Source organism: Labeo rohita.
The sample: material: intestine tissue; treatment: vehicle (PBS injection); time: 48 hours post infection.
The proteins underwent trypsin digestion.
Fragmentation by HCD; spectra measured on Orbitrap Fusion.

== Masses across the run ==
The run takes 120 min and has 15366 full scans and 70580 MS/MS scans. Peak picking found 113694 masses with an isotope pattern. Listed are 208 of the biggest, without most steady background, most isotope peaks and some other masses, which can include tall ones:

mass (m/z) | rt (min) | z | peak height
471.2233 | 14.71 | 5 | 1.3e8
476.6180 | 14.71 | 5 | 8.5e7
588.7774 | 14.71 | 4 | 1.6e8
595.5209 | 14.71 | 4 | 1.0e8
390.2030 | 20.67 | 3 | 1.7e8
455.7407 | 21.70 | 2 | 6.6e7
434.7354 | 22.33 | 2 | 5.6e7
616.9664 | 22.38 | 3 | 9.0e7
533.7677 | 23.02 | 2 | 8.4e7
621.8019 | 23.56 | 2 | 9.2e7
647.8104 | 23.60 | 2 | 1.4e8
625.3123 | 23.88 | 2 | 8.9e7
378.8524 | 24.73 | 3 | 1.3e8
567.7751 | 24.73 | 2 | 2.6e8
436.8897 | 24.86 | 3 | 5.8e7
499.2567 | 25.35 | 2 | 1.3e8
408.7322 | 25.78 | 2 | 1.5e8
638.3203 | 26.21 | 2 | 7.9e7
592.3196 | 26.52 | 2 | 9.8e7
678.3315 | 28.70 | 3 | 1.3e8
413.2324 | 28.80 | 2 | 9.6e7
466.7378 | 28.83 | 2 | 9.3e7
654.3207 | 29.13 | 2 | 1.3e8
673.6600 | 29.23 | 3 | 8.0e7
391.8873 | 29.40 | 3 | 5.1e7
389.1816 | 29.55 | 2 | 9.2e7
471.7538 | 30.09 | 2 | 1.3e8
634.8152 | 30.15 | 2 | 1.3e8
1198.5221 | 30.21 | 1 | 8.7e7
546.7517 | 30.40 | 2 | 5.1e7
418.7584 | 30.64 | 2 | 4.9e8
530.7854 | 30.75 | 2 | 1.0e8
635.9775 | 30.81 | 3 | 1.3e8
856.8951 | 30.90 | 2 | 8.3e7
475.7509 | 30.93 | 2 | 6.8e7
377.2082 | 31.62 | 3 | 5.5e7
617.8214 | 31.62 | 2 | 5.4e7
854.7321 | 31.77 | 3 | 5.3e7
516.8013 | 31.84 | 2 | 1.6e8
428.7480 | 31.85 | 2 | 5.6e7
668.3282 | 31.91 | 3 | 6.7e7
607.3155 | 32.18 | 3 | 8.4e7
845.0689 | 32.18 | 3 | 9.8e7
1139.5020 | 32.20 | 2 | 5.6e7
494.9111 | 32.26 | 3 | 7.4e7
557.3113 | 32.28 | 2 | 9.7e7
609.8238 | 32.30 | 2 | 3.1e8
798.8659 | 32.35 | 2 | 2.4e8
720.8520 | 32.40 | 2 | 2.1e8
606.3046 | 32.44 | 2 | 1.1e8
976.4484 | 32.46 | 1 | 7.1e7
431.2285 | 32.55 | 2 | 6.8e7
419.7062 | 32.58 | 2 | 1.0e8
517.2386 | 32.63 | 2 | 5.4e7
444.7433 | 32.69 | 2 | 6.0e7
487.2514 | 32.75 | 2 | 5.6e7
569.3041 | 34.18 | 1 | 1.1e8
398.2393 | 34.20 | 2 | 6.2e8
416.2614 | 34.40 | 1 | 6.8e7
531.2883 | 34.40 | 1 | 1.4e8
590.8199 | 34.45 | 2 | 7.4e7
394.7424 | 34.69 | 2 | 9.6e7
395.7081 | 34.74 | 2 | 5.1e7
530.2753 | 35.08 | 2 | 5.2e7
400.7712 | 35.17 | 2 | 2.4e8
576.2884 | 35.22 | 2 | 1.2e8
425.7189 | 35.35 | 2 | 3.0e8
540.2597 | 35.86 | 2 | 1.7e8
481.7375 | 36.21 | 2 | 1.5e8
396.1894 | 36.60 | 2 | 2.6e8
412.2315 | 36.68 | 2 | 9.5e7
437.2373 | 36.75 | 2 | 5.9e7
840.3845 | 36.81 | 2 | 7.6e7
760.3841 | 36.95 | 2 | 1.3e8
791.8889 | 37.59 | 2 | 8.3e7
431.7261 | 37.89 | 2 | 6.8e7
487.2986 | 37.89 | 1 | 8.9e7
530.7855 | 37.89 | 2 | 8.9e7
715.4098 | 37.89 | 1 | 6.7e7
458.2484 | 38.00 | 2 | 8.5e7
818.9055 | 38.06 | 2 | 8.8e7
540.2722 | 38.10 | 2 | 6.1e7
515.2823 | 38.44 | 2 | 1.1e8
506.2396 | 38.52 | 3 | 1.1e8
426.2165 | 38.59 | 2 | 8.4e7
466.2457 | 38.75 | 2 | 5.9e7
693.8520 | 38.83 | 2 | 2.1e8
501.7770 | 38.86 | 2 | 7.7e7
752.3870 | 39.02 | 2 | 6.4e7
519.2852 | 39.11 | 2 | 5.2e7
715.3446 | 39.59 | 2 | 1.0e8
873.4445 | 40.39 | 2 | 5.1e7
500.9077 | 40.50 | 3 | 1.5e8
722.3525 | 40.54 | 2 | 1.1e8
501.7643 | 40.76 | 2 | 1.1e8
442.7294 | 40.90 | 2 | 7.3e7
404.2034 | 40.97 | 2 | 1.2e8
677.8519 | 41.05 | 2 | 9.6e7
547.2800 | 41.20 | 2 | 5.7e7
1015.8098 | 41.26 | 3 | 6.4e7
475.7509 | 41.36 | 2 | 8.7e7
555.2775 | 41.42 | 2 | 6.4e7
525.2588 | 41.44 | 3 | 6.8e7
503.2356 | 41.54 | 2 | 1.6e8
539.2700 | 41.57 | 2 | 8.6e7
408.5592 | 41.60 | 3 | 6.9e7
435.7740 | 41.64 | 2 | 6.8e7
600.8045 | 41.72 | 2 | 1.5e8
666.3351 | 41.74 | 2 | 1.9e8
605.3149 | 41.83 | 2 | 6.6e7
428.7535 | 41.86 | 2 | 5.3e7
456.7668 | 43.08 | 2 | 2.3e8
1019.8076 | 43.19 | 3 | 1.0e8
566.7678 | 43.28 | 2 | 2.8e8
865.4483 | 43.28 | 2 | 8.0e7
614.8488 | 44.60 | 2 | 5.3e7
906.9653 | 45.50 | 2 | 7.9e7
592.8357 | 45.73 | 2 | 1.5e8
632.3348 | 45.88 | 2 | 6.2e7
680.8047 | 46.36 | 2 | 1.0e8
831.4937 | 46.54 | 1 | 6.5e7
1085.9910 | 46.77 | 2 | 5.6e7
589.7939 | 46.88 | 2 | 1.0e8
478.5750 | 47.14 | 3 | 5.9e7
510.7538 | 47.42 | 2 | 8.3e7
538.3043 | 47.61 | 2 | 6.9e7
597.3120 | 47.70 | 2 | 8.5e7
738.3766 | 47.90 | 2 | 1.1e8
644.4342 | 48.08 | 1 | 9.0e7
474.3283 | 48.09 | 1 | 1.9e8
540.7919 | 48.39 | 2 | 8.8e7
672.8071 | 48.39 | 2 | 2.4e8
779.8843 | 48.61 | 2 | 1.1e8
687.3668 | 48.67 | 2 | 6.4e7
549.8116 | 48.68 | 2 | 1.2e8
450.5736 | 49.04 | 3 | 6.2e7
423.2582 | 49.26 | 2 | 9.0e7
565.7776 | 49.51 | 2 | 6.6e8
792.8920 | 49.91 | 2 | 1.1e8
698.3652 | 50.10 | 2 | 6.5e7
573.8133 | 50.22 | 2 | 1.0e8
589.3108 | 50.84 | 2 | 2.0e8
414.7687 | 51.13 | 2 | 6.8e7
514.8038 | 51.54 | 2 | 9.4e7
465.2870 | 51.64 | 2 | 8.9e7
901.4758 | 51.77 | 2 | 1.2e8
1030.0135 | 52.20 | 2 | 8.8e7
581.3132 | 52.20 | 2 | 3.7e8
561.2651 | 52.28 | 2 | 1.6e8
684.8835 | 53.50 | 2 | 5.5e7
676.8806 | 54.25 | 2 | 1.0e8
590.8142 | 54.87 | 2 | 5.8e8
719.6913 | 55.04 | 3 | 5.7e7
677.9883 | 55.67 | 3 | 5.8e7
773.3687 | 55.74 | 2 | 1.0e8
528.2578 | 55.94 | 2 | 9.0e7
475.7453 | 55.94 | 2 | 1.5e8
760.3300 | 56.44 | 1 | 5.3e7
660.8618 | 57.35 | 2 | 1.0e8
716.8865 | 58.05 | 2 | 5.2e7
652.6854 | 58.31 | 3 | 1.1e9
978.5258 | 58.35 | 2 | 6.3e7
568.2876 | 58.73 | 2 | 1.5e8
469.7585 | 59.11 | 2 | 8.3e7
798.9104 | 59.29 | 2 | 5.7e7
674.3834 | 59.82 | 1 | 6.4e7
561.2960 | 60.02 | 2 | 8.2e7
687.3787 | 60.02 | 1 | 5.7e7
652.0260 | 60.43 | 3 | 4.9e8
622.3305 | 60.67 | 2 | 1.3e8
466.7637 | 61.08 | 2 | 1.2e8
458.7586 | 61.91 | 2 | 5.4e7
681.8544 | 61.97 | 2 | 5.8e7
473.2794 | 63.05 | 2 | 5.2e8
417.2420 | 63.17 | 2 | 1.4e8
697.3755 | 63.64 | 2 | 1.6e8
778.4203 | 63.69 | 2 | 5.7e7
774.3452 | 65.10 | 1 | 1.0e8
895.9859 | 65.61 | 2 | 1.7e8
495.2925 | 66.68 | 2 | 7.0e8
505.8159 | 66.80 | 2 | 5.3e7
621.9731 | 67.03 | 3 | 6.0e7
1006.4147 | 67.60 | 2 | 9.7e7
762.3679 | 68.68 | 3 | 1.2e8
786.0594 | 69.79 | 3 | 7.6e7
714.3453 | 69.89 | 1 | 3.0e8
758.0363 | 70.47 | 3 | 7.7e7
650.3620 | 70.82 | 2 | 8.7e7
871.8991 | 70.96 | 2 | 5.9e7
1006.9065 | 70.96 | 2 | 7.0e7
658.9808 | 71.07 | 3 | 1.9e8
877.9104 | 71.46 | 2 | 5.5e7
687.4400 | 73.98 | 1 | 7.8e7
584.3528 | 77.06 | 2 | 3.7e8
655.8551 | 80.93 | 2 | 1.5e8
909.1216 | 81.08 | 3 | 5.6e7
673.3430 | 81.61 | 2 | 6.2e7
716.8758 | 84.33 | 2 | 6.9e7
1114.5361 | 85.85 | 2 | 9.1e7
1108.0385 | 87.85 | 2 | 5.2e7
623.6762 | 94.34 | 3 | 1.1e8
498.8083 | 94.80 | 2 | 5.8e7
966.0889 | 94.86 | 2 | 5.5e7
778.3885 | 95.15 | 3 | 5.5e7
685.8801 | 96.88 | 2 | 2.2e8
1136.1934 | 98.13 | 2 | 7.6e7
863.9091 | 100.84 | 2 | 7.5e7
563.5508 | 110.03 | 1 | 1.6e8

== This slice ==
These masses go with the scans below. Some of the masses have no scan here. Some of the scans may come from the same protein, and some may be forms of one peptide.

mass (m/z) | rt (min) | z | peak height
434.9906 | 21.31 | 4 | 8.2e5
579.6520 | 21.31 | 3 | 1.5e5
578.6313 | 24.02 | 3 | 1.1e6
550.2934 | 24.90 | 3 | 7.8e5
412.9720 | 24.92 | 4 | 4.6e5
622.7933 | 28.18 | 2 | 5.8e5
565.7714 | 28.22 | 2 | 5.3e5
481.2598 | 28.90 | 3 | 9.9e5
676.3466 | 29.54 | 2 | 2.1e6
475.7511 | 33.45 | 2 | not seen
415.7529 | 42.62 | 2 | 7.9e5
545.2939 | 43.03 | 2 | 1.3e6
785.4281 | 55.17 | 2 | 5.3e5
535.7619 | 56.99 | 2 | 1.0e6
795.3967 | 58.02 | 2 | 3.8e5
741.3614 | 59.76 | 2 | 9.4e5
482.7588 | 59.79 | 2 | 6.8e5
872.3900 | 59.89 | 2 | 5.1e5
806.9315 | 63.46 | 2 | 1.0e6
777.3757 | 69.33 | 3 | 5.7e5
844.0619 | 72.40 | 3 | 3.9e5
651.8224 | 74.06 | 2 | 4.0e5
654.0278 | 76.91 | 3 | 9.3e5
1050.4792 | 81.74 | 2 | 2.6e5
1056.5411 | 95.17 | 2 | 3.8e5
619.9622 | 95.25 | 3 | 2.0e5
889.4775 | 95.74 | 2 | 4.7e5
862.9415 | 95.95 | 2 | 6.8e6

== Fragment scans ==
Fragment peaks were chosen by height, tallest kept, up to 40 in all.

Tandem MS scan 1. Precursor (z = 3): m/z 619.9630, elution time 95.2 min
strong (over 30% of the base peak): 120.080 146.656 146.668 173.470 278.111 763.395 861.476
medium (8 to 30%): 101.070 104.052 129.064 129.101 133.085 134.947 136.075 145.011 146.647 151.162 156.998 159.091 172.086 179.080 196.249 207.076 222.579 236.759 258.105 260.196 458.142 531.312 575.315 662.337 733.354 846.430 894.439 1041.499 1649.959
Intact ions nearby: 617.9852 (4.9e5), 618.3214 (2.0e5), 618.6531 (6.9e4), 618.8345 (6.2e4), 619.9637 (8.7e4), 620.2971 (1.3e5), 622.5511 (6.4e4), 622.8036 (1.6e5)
Call: SSTNVEQAFMTMAAEIK, probability 0.90
From: a variant or close relative of Ras-related Rab-1A (ROHU_019818, A0A498N0L3)
Labelled peaks: imm(Q) (101.070) | imm(M) (104.052) | imm(F) (120.080) | y1-H2O (129.101) | b3-H2O (258.105) | y2 (260.196) | y5 (531.312) | y7 (763.395) | y8 (894.439) | y9 (1041.499)

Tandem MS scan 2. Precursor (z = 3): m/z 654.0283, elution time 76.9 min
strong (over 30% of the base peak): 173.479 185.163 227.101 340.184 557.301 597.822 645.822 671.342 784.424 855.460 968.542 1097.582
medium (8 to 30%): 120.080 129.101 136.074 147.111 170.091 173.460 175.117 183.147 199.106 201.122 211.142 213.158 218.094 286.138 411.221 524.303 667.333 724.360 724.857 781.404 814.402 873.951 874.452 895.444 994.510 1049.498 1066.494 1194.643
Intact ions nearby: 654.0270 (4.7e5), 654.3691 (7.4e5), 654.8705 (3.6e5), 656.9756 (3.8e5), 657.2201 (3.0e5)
Call: LVSVLGDLLSTKDENVEK isolated at M+1, probability 0.60
From: Unconventional myosin-Id (ROHU_031326, A0A498LMR6), if the peptide is right
Labelled peaks: y1-H2O (129.101) | y1 (147.111) | a2 (185.163) | b2 (213.158) | y13 2+ (724.360) | y13 2+ iso1 (724.857) | y16 2+ (873.951) | y16 2+ iso1 (874.452) | y9 (1049.498)

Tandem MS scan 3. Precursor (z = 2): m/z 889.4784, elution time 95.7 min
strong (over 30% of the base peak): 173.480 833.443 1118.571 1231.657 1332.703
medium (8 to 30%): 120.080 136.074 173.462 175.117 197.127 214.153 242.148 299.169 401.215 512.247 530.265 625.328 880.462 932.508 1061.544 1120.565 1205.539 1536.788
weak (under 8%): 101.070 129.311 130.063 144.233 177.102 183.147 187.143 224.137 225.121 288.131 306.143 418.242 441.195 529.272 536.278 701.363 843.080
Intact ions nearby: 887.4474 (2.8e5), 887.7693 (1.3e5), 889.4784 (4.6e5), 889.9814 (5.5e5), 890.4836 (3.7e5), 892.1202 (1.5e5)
Call: QLGFTIGEVPISFVDR, probability 0.99
From: Dolichol-phosphate mannosyltransferase subunit 1 (H4Q32_015813, A0ABQ8LGG3)
Labelled peaks: a1 (101.070) | imm(F) (120.080) | y1 (175.117) | internal-VP (197.127) | a2 (214.153) | b2-H2O (224.137) | b2-NH3 (225.121) | b2 (242.148) | internal-GFT-H2O (288.131) | b3 (299.169) | internal-GFT (306.143) | b5-H2O (529.272) | y4 (536.278) | y7 (833.443) | parent-H2O 2+ (880.462) | y8 (932.508) | y9 (1061.544) | y10 (1118.571) | y11 (1231.657) | y12 (1332.703) | y14 (1536.788)

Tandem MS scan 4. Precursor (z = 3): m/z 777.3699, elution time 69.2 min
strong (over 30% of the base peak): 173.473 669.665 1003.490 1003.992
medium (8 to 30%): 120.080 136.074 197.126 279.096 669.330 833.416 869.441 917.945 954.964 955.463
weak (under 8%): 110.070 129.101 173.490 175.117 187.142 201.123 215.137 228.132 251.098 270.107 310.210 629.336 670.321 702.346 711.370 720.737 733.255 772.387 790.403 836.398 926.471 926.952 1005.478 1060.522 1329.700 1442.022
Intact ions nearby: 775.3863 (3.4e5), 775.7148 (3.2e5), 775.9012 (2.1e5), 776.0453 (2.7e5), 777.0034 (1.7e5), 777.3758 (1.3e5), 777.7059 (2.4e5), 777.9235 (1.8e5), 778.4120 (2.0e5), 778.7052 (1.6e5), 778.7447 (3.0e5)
Call: no confident match

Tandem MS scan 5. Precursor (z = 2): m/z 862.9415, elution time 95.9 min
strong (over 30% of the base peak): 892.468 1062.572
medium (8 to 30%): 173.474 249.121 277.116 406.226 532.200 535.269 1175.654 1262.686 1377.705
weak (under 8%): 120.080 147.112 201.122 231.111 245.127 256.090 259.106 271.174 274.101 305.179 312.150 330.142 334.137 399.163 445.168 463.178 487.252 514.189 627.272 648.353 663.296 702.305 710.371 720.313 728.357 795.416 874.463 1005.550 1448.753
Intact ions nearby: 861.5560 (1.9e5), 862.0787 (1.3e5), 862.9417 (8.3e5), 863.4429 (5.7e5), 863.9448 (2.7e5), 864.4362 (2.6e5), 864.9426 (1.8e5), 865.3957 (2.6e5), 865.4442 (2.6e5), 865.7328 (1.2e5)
Call: EFADSLGIPFLETSAK, probability 0.99
From: Ras-related Rab-1A (ROHU_019818, A0A498N0L3)
Labelled peaks: imm(F) (120.080) | y1 (147.112) | y2-NH3 (201.122) | internal-PF (245.127) | a2 (249.121) | internal-ADS-H2O (256.090) | b2-H2O (259.106) | internal-ADS (274.101) | b2 (277.116) | y3 (305.179) | b3-H2O (330.142) | internal-FAD (334.137) | y4 (406.226) | b4-H2O (445.168) | b4 (463.178) | internal-PFLE (487.252) | b5-H2O (532.200) | y5 (535.269) | y6 (648.353) | b6 (663.296) | b7-H2O (702.305) | b7 (720.313) | y7 (795.416) | y8-H2O (874.463) | y8 (892.468) | y9 (1005.550) | y10 (1062.572) | y11 (1175.654) | y12 (1262.686) | y13 (1377.705) | y14 (1448.753)

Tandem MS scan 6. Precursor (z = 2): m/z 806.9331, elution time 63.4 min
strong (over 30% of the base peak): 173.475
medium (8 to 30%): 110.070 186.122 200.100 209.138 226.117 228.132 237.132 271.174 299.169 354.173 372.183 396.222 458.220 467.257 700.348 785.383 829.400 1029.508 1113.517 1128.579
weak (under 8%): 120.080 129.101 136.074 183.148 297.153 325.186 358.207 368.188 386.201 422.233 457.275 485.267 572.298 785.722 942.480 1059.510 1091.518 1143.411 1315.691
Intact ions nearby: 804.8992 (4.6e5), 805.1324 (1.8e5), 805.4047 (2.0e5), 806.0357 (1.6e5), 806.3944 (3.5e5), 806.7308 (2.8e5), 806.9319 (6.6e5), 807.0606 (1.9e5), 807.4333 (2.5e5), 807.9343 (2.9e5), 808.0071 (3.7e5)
Call: QSAVVSLVADSPSPQK, probability 0.90
From: P2Y purinoceptor 1 (H4Q32_015715, A0ABQ8LH22)
Labelled peaks: y1-H2O (129.101) | a4 (358.207) | b4-H2O (368.188) | b4 (386.201) | a5 (457.275) | b5-H2O (467.257) | b5 (485.267) | b6 (572.298) | y8 (829.400) | y11 (1128.579)

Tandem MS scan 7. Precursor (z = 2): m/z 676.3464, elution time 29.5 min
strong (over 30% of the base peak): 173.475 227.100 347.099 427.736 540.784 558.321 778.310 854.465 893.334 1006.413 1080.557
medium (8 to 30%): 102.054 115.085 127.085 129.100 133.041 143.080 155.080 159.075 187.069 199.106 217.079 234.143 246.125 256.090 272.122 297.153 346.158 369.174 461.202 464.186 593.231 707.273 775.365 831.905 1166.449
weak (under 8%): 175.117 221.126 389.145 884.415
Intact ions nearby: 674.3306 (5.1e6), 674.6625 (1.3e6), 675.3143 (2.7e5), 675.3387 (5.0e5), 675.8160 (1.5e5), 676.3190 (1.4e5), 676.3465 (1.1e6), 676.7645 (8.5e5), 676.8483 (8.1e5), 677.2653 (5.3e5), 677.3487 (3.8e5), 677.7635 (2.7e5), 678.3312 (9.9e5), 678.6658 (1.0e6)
Call: AAEPEPAQPVQSK, probability 0.99
From: Eukaryotic translation initiation factor 3 subunit G (EIF3G, A0A498L7T5)
Labelled peaks: imm(E) (102.054) | a2 (115.085) | y1-H2O (129.100) | b2 (143.080) | y2 (234.143) | b3 (272.122) | internal-PAQ (297.153) | b4 (369.174) | y8 2+ (427.736) | y10 2+ (540.784) | y5 (558.321) | y8 (854.465) | y10 (1080.557)
Looks chimeric with: GEC[+57.0215]IDANEC[+57.0215]ER (2+), giving y1 (175.117) | b2 (187.069) | b3 (347.099) | y3 (464.186) | y4 (593.231) | y5 (707.273) | y6 (778.310) | y7 (893.334) | y8 (1006.413) | y9 (1166.449)

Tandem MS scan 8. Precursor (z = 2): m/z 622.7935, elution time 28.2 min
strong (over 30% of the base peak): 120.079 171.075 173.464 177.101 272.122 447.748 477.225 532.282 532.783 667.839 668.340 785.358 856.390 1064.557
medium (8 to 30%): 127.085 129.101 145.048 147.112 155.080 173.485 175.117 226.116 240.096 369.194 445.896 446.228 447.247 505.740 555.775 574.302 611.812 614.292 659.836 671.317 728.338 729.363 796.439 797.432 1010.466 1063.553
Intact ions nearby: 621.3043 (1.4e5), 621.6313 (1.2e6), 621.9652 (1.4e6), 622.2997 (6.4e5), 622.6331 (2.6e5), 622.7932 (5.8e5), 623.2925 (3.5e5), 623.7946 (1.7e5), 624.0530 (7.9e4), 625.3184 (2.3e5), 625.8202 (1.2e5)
Call: FSGPAGGGGGGGGGPR, probability 0.99
From: Serine/arginine-rich splicing factor 9 (H4Q32_025909, A0ABQ8MD93)
Labelled peaks: imm(F) (120.079) | y1 (175.117) | internal-GPA (226.116) | y13 2+ (477.225) | y14 2+ (505.740) | y8 (614.292) | y9 (671.317) | y10 (728.338) | y11 (785.358) | y12 (856.390) | y14 (1010.466)

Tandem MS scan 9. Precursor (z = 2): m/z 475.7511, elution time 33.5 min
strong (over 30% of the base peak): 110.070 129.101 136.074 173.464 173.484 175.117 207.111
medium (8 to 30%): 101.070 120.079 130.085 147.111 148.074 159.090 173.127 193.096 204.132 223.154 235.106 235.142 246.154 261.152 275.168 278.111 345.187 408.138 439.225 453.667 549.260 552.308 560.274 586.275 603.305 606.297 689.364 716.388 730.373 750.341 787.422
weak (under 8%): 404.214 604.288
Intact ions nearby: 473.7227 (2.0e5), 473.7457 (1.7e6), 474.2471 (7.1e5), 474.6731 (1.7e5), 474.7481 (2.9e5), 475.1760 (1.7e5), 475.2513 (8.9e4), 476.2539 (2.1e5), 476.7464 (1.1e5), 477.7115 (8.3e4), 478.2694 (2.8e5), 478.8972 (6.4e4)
Call: YALQAEAGK, probability 0.99
From: Sister chromatid cohesion PDS5-like protein (H4Q32_013282, A0ABQ8M2E9)
Labelled peaks: imm(Q) (101.070) | y1-H2O (129.101) | y1-NH3 (130.085) | imm(Y) (136.074) | y1 (147.111) | y2 (204.132) | a2 (207.111) | b2 (235.106) | y3 (275.168) | y4 (404.214) | y6-NH3 (586.275) | y6 (603.305) | y7 (716.388) | y8 (787.422)

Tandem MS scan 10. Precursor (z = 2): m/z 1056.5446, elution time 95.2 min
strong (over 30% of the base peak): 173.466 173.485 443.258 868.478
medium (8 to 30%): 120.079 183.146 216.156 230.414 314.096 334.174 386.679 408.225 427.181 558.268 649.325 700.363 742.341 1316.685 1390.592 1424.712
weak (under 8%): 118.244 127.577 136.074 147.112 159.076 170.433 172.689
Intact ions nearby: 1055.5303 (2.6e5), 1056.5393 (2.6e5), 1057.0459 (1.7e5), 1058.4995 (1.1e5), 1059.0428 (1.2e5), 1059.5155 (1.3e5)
Call: VAYAMLFGDYLPQSIPQAK, probability 0.90
From: Sel-1-like protein (ROHU_020617, A0A498N1D0)
Labelled peaks: imm(F) (120.079) | imm(Y) (136.074) | y1 (147.112) | b3 (334.174) | y4 (443.258) | b6 (649.325) | y8 (868.478) | y12 (1316.685)

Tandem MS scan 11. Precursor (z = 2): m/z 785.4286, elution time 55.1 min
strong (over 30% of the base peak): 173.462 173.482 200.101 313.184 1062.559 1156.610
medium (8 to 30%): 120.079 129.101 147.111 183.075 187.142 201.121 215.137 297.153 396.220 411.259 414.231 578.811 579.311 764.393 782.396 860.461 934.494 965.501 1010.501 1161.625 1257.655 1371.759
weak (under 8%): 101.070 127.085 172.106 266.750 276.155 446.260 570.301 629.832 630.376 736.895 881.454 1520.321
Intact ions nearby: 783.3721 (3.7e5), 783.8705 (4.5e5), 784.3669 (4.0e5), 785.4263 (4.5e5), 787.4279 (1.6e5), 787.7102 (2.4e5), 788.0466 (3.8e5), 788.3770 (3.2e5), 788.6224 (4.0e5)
Call: AQLTPAQTEALAVEK, probability 0.99
From: Transcription factor A, mitochondrial (H4Q32_016861, A0ABQ8M762)
Labelled peaks: imm(Q) (101.070) | y1-H2O (129.101) | y1 (147.111) | a2 (172.106) | b2-NH3 (183.075) | internal-LT-CO (187.142) | b2 (200.101) | internal-LT (215.137) | y2 (276.155) | internal-PAQ (297.153) | b3 (313.184) | b4-H2O (396.220) | b4 (414.231) | y4 (446.260) | y11-NH3 2+ (570.301) | y11 2+ (578.811) | y11 2+ iso1 (579.311) | y6 (630.376) | y8 (860.461) | y11 (1156.610) | y12 (1257.655)

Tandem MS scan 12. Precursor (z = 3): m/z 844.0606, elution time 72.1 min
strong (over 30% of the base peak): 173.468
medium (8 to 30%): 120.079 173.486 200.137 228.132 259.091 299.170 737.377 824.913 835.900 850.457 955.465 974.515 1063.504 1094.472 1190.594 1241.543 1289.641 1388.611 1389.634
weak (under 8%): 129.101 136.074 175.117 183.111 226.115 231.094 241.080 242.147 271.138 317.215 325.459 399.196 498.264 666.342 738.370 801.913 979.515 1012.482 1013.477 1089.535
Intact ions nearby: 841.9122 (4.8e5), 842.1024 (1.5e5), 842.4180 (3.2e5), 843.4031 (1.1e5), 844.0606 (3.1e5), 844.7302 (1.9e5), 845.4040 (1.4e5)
Call: EEFTNTC[+57.0215]PSDKEIEIAYADVAK, probability 0.90
From: Chloride intracellular channel protein (H4Q32_011062, A0ABQ8LWK2)
Labelled peaks: imm(F) (120.079) | y1-H2O (129.101) | imm(Y) (136.074) | y2-H2O (200.137) | a2 (231.094) | b2-H2O (241.080) | b2 (259.091) | y3 (317.215) | y6 (666.342) | y7 (737.377) | y15 2+ (824.913) | y8 (850.457) | y17 2+ (955.465) | y9 (979.515) | y18 2+ (1012.482)

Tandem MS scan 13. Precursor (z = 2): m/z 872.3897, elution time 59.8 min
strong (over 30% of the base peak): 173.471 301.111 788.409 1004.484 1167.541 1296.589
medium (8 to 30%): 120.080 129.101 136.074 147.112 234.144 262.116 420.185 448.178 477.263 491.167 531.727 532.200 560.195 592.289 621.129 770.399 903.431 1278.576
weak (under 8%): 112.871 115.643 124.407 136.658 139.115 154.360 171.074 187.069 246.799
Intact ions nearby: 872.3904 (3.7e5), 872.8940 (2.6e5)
Call: ADNFEYTDPVDGSVSK, probability 0.99
From: Phosphoglucomutase-1 (ROHU_003729, A0A498NUJ2)
Labelled peaks: imm(F) (120.080) | y1-H2O (129.101) | imm(Y) (136.074) | y1 (147.112) | b2 (187.069) | y2 (234.144) | internal-NF (262.116) | b3 (301.111) | a4 (420.185) | b4 (448.178) | y5 (477.263) | b5-NH3 (560.195) | y6 (592.289) | y8-H2O (770.399) | y8 (788.409) | y9 (903.431) | y10 (1004.484) | y11 (1167.541) | y12-H2O (1278.576) | y12 (1296.589)

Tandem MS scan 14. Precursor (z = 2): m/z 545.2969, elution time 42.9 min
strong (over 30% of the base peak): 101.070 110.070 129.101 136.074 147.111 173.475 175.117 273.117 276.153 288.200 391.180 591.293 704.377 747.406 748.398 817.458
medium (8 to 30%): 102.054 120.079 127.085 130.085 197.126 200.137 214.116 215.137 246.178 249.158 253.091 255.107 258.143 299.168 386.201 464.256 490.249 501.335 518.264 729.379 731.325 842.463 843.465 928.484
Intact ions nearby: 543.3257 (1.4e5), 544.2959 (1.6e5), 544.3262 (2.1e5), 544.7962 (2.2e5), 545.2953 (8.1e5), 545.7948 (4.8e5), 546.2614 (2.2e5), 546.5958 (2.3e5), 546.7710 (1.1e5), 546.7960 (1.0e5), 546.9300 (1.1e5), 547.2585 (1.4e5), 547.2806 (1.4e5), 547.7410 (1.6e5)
Call: GSQLITVDEK, probability 0.90
From: NADH dehydrogenase [ubiquinone] iron-sulfur protein 4, mitochondrial (ROHU_022915, A0A498MPP0)
Labelled peaks: imm(Q) (101.070) | imm(E) (102.054) | y1-H2O (129.101) | y1-NH3 (130.085) | y1 (147.111) | internal-IT-H2O (197.126) | internal-IT (215.137) | b3-H2O (255.107) | y2-H2O (258.143) | b3 (273.117) | y2 (276.153) | b4 (386.201) | y3 (391.180) | y8-H2O 2+ (464.256) | y4 (490.249) | y5 (591.293) | y6 (704.377) | y7 (817.458) | y8-NH3 (928.484)

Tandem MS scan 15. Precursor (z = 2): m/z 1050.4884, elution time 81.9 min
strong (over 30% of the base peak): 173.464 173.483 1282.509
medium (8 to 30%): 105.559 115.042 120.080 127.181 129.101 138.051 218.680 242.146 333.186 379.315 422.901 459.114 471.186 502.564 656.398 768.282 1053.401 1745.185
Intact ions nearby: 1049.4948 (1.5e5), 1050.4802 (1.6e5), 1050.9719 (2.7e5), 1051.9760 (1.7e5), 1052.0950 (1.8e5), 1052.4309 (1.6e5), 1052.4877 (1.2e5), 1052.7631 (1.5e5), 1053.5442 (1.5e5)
Call: no confident match

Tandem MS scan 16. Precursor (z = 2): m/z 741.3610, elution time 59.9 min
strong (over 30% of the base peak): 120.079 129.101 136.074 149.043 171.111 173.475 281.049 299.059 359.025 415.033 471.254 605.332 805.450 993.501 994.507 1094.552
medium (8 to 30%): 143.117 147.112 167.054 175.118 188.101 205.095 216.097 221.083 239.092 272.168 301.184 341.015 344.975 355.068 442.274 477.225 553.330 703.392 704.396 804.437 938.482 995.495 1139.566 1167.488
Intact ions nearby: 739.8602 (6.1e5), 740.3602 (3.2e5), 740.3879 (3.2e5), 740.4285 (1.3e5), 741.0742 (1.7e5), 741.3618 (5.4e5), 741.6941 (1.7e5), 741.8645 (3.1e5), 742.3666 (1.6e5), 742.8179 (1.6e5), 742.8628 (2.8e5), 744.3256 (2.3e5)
Call: FGSDGDVTLIENSK, probability 0.90
From: Unconventional myosin-Id (ROHU_031326, A0A498LMR6)
Labelled peaks: imm(F) (120.079) | y1-H2O (129.101) | y1 (147.112) | b2 (205.095) | y4 (477.225) | y6 (703.392) | y7 (804.437)
Looks chimeric with: VASQTGMTVYGLPR (2+), giving b2 (171.111) | y1 (175.118) | y2 (272.168) | y4 (442.274) | y5 (605.332) | y7 (805.450) | y10 (1094.552)

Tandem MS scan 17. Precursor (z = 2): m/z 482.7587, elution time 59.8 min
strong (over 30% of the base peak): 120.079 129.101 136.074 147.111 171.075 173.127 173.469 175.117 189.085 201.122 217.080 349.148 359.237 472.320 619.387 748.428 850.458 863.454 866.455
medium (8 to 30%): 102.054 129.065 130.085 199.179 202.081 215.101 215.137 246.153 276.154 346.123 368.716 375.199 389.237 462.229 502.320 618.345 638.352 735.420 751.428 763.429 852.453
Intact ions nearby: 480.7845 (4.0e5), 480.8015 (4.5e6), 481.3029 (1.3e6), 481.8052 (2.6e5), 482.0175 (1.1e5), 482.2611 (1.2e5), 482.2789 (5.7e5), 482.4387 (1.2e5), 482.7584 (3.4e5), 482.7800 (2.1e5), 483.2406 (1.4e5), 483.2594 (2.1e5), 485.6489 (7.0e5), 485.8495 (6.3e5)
Call: TDEFLLAR, probability 0.99
From: PID domain-containing protein (H4Q32_002909, A0ABQ8MP81)
Labelled peaks: imm(E) (102.054) | imm(F) (120.079) | y1 (175.117) | a2 (189.085) | b2 (217.080) | y2 (246.153) | b3 (346.123) | y3 (359.237) | y4 (472.320) | y5 (619.387) | y6 (748.428) | y7 (863.454)
Looks chimeric with: ISNFLLEK (2+), giving y1 (147.111) | b2 (201.122) | y2 (276.154) | y3 (389.237) | b4 (462.229) | y4 (502.320) | y6 (763.429) | y7 (850.458)

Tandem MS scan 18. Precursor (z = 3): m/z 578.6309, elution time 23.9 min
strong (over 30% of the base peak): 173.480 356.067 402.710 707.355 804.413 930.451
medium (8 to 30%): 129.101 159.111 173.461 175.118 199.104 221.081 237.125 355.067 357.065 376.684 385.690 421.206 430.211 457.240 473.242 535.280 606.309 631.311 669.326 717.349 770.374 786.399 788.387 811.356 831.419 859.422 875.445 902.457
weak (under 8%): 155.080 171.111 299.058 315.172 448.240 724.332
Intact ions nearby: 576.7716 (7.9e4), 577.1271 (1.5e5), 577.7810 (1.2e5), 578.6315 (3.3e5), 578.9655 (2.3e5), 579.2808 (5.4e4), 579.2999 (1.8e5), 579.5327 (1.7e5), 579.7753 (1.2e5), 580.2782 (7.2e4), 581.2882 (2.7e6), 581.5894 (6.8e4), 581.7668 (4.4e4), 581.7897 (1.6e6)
Call: ASRPSSTTAAPTASATTR, probability 0.90
From: Microtubule-associated protein (H4Q32_019861, A0ABQ8LE08)
Labelled peaks: internal-PT-CO (171.111) | y1 (175.118) | internal-PT (199.104) | b3 (315.172) | b8-H2O 2+ (385.690) | y8 2+ (402.710) | b9-H2O 2+ (421.206) | b9 2+ (430.211) | y4 (448.240) | y5 (535.280) | y6 (606.309) | b7-H2O (669.326) | y7 (707.355) | b8-H2O (770.374) | y8-H2O (786.399) | b8 (788.387) | y8 (804.413) | a9 (831.419) | b9 (859.422) | y9 (875.445) | a10 (902.457) | b10 (930.451)

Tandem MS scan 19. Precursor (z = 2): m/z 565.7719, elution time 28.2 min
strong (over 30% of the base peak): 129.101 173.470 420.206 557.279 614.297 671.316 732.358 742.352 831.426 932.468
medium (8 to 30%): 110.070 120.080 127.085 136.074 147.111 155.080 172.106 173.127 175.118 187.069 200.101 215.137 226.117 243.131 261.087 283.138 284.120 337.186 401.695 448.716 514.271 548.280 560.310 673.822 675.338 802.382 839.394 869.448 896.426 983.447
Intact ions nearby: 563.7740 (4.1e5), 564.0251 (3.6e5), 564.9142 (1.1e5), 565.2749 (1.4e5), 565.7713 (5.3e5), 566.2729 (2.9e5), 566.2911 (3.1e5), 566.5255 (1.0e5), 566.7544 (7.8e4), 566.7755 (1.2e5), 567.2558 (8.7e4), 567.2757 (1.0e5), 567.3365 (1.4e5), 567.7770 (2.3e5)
Call: FSGPAGGGGGGGPR, probability 0.99
From: a variant or close relative of Serine/arginine-rich splicing factor 9 (H4Q32_025909, A0ABQ8MD93)
Labelled peaks: imm(F) (120.080) | y1 (175.118) | internal-GPA (226.117) | internal-GPAG (283.138) | y11 2+ (420.206) | y12 2+ (448.716) | y7 (557.279) | y8 (614.297) | y9 (671.316) | y10 (742.352) | y12 (896.426)

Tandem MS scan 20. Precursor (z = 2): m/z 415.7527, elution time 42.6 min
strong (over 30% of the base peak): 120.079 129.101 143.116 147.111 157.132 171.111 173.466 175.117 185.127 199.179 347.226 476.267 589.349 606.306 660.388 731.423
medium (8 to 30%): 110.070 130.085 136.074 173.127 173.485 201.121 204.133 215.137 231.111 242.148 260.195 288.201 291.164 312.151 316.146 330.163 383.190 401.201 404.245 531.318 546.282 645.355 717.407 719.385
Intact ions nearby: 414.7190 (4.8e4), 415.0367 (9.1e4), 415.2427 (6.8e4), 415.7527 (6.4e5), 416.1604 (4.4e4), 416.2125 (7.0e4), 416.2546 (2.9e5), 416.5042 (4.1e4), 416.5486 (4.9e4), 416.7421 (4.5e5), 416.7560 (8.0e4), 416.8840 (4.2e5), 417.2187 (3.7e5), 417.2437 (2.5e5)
Call: VAALESLK, probability 0.99
From: Unconventional myosin-Id (ROHU_031326, A0A498LMR6)
Labelled peaks: y1-H2O (129.101) | y1-NH3 (130.085) | a2 (143.116) | y1 (147.111) | internal-AL-CO (157.132) | b2 (171.111) | internal-SL-CO (173.127) | internal-AL (185.127) | internal-SL (201.121) | b3 (242.148) | y2 (260.195) | internal-LES-H2O (312.151) | internal-LES (330.163) | y3 (347.226) | internal-ALES (401.201) | y4 (476.267) | y5 (589.349) | y6 (660.388) | y7 (731.423)

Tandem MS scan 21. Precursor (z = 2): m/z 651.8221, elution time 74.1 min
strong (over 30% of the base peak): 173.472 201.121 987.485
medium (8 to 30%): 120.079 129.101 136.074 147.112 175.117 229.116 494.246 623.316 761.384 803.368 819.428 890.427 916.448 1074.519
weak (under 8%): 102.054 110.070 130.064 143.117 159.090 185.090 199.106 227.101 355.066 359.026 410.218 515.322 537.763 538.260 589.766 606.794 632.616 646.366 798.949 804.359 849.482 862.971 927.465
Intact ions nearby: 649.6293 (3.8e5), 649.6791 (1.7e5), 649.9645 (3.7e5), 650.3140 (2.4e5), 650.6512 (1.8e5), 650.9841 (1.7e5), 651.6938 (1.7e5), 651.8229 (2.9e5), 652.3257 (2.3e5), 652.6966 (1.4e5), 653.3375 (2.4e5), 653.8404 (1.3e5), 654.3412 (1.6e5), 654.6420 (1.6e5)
Call: DLSPEDMVQIR, probability 0.99
From: Unconventional myosin-Id (ROHU_031326, A0A498LMR6)
Labelled peaks: imm(E) (102.054) | y1 (175.117) | a2 (201.121) | b2 (229.116) | y8 2+ (494.246) | y4 (515.322) | y9 2+ (537.763) | y9 2+ iso1 (538.260) | y5 (646.366) | y6 (761.384) | y7 (890.427) | y8 (987.485) | y9 (1074.519)

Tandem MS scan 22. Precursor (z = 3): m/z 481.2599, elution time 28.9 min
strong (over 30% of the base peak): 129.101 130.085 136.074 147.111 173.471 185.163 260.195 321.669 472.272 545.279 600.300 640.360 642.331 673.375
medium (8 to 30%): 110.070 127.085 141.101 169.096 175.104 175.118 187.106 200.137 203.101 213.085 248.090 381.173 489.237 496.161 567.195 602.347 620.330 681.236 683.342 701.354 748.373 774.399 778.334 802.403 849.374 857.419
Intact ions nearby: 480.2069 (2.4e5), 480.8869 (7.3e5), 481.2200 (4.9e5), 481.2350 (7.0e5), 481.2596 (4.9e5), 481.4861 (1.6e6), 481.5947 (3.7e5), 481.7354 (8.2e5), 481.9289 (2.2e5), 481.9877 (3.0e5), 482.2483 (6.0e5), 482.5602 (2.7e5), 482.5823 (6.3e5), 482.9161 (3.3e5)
Call: TTARPSSTPAPDIK, probability 0.90
From: Microtubule-associated protein (H4Q32_019861, A0ABQ8LE08)
Labelled peaks: y1-H2O (129.101) | y1-NH3 (130.085) | y1 (147.111) | a2 (175.104) | b2 (203.101) | y2 (260.195) | internal-PAPD (381.173) | y4 (472.272) | y12 2+ (620.330) | y6 (640.360) | b7-H2O (683.342) | b7 (701.354) | a8 (774.399) | b8 (802.403)

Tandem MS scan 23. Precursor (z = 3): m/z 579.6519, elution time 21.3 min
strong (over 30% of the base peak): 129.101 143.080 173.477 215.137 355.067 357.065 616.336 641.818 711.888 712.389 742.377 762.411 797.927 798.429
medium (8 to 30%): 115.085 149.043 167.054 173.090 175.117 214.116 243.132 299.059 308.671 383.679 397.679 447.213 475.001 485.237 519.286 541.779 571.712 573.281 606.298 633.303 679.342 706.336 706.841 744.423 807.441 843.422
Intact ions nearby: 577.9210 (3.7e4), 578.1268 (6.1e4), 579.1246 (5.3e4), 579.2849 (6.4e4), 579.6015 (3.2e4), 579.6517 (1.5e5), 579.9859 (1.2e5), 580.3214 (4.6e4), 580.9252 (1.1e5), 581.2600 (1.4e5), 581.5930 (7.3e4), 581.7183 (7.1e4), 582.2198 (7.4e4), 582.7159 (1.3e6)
Call: AAATPARPAADKPATATR, probability 0.90
From: Microtubule-associated protein (H4Q32_019861, A0ABQ8LE08)
Labelled peaks: a2 (115.085) | b2 (143.080) | y1 (175.117) | b3 (214.116) | y6 2+ (308.671) | y5 (519.286) | y6 (616.336) | y14 2+ (711.888) | y14 2+ iso1 (712.389) | y7 (744.423) | y15 2+ (762.411) | y16 2+ (797.927) | y16 2+ iso1 (798.429) | b9 (807.441)

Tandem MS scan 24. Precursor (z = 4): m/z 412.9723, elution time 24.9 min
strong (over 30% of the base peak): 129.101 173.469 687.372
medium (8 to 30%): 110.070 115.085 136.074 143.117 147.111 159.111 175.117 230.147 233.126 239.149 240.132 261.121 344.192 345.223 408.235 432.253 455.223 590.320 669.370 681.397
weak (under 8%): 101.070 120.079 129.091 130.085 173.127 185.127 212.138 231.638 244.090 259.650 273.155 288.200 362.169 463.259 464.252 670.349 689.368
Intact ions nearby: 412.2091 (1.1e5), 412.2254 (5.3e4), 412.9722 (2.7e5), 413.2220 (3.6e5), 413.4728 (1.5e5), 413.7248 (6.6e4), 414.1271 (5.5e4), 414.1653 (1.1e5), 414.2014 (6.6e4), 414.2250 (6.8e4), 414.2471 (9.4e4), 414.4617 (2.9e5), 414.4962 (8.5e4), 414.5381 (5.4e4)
Call: TKPYTDQKPGTSGLR, probability 0.98
From: Phosphoglucomutase-1 (ROHU_003729, A0A498NUJ2)
Labelled peaks: imm(Q) (101.070) | imm(Y) (136.074) | y1 (175.117) | b2-H2O (212.138) | b2 (230.147) | internal-PY-CO (233.126) | internal-DQ (244.090) | internal-PY (261.121) | y2 (288.200) | y7 2+ (344.192) | y3 (345.223) | internal-PYT (362.169) | y8 2+ (408.235) | y4 (432.253) | y9-H2O 2+ (463.259) | y6 (590.320) | y7-H2O (669.370) | y7-NH3 (670.349) | y7 (687.372)

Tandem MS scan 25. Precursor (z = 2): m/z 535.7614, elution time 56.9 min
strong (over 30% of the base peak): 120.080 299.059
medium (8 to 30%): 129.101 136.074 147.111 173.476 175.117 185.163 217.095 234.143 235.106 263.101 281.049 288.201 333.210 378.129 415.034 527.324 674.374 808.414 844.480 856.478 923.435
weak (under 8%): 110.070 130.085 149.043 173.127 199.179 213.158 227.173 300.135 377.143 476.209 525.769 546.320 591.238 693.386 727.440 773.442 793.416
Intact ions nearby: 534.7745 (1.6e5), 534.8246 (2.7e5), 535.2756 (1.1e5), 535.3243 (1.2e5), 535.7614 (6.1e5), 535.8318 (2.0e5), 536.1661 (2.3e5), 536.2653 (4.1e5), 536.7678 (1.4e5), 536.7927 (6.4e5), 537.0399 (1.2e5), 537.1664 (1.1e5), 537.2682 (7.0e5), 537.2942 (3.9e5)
Call: FDDFNVVSK, probability 0.99
From: Microtubule-associated protein (H4Q32_019861, A0ABQ8LE08)
Labelled peaks: imm(F) (120.080) | y1-H2O (129.101) | y1-NH3 (130.085) | y1 (147.111) | y2 (234.143) | a2 (235.106) | b2 (263.101) | y3 (333.210) | internal-DFN (377.143) | b3 (378.129) | internal-DFNV (476.209) | y5 (546.320) | y6 (693.386) | y7 (808.414) | y8 (923.435)

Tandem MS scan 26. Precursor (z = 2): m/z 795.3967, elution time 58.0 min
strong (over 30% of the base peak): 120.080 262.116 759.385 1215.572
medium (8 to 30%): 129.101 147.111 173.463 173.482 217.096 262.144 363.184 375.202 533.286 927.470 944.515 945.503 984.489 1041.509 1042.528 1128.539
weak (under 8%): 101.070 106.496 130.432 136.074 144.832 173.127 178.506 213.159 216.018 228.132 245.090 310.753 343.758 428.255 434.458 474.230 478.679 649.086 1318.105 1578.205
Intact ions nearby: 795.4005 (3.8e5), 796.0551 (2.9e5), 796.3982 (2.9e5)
Call: FNISSGGPAPEGITDK, probability 0.99
From: Phosphoglucomutase-1 (ROHU_003729, A0A498NUJ2)
Labelled peaks: imm(F) (120.080) | y1-H2O (129.101) | y1 (147.111) | internal-NI (228.132) | b2-NH3 (245.090) | b2 (262.116) | y3 (363.184) | b3 (375.202) | y5 (533.286) | y7 (759.385) | y9 (927.470) | y10 (984.489) | y11 (1041.509) | y12 (1128.539) | y13 (1215.572)

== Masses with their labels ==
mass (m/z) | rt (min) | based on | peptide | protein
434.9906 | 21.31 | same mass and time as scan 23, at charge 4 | AAATPARPAADKPATATR | Microtubule-associated protein (A0ABQ8LE08)
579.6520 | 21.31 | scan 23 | AAATPARPAADKPATATR | Microtubule-associated protein (A0ABQ8LE08)
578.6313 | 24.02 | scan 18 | ASRPSSTTAAPTASATTR | Microtubule-associated protein (A0ABQ8LE08)
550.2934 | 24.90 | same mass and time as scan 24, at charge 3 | TKPYTDQKPGTSGLR | Phosphoglucomutase-1 (A0A498NUJ2)
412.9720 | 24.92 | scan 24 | TKPYTDQKPGTSGLR | Phosphoglucomutase-1 (A0A498NUJ2)
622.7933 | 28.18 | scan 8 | FSGPAGGGGGGGGGPR | Serine/arginine-rich splicing factor 9 (A0ABQ8MD93)
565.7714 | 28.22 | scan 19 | FSGPAGGGGGGGPR | a variant or close relative of Serine/arginine-rich splicing factor 9 (A0ABQ8MD93)
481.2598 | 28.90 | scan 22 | TTARPSSTPAPDIK | Microtubule-associated protein (A0ABQ8LE08)
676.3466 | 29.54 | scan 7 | AAEPEPAQPVQSK | EIF3G
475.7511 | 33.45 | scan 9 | YALQAEAGK | Sister chromatid cohesion PDS5-like protein (A0ABQ8M2E9)
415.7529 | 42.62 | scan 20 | VAALESLK | Unconventional myosin-Id (A0A498LMR6)
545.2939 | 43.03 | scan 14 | GSQLITVDEK | NADH dehydrogenase [ubiquinone] iron-sulfur protein 4, mitochondrial (A0A498MPP0)
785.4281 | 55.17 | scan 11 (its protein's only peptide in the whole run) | AQLTPAQTEALAVEK | Transcription factor A, mitochondrial (A0ABQ8M762) (rests on one peptide)
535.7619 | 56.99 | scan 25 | FDDFNVVSK | Microtubule-associated protein (A0ABQ8LE08)
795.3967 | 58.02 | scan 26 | FNISSGGPAPEGITDK | Phosphoglucomutase-1 (A0A498NUJ2)
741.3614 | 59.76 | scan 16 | FGSDGDVTLIENSK | Unconventional myosin-Id (A0A498LMR6)
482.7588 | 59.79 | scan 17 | TDEFLLAR | PID domain-containing protein (A0ABQ8MP81)
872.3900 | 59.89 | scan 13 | ADNFEYTDPVDGSVSK | Phosphoglucomutase-1 (A0A498NUJ2)
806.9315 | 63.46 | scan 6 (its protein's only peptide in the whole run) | QSAVVSLVADSPSPQK | P2Y purinoceptor 1 (A0ABQ8LH22) (rests on one peptide)
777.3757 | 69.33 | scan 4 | unknown | -
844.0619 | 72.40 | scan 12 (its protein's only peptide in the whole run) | EEFTNTC[+57.0215]PSDKEIEIAYADVAK | Chloride intracellular channel protein (A0ABQ8LWK2) (rests on one peptide)
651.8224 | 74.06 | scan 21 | DLSPEDMVQIR | Unconventional myosin-Id (A0A498LMR6)
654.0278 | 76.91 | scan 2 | LVSVLGDLLSTKDENVEK isolated at M+1 (uncertain) | Unconventional myosin-Id (A0A498LMR6), if the peptide is right
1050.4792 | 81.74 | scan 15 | unknown | -
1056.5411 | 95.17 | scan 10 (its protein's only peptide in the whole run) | VAYAMLFGDYLPQSIPQAK | Sel-1-like protein (A0A498N1D0) (rests on one peptide)
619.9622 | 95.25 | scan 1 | SSTNVEQAFMTMAAEIK | a variant or close relative of Ras-related Rab-1A (A0A498N0L3)
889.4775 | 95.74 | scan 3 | QLGFTIGEVPISFVDR | Dolichol-phosphate mannosyltransferase subunit 1 (A0ABQ8LGG3)
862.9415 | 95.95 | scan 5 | EFADSLGIPFLETSAK | Ras-related Rab-1A (A0A498N0L3)

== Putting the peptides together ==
- Scans 1 and 5: 2 peptides of Ras-related Rab-1A (ROHU_019818, A0A498N0L3) or of its close relatives.
- Scans 8 and 19: 2 peptides of Serine/arginine-rich splicing factor 9 (H4Q32_025909, A0ABQ8MD93) or of its close relatives.
- Scans 13, 24 and 26: 3 peptides of Phosphoglucomutase-1 (ROHU_003729, A0A498NUJ2). These scans cover residues 9-23, 131-146 and 470-485 of its 561 residues.
- Scans 16, 20 and 21: 3 peptides of Unconventional myosin-Id (ROHU_031326, A0A498LMR6). These scans cover residues 264-277, 745-755 and 758-765 of its 958 residues. Scan 2 may belong here too.
- Scans 18, 22, 23 and 25: 4 peptides of Microtubule-associated protein (H4Q32_019861, A0ABQ8LE08). These scans cover residues 364-372, 735-752 and 838-869 of its 1219 residues.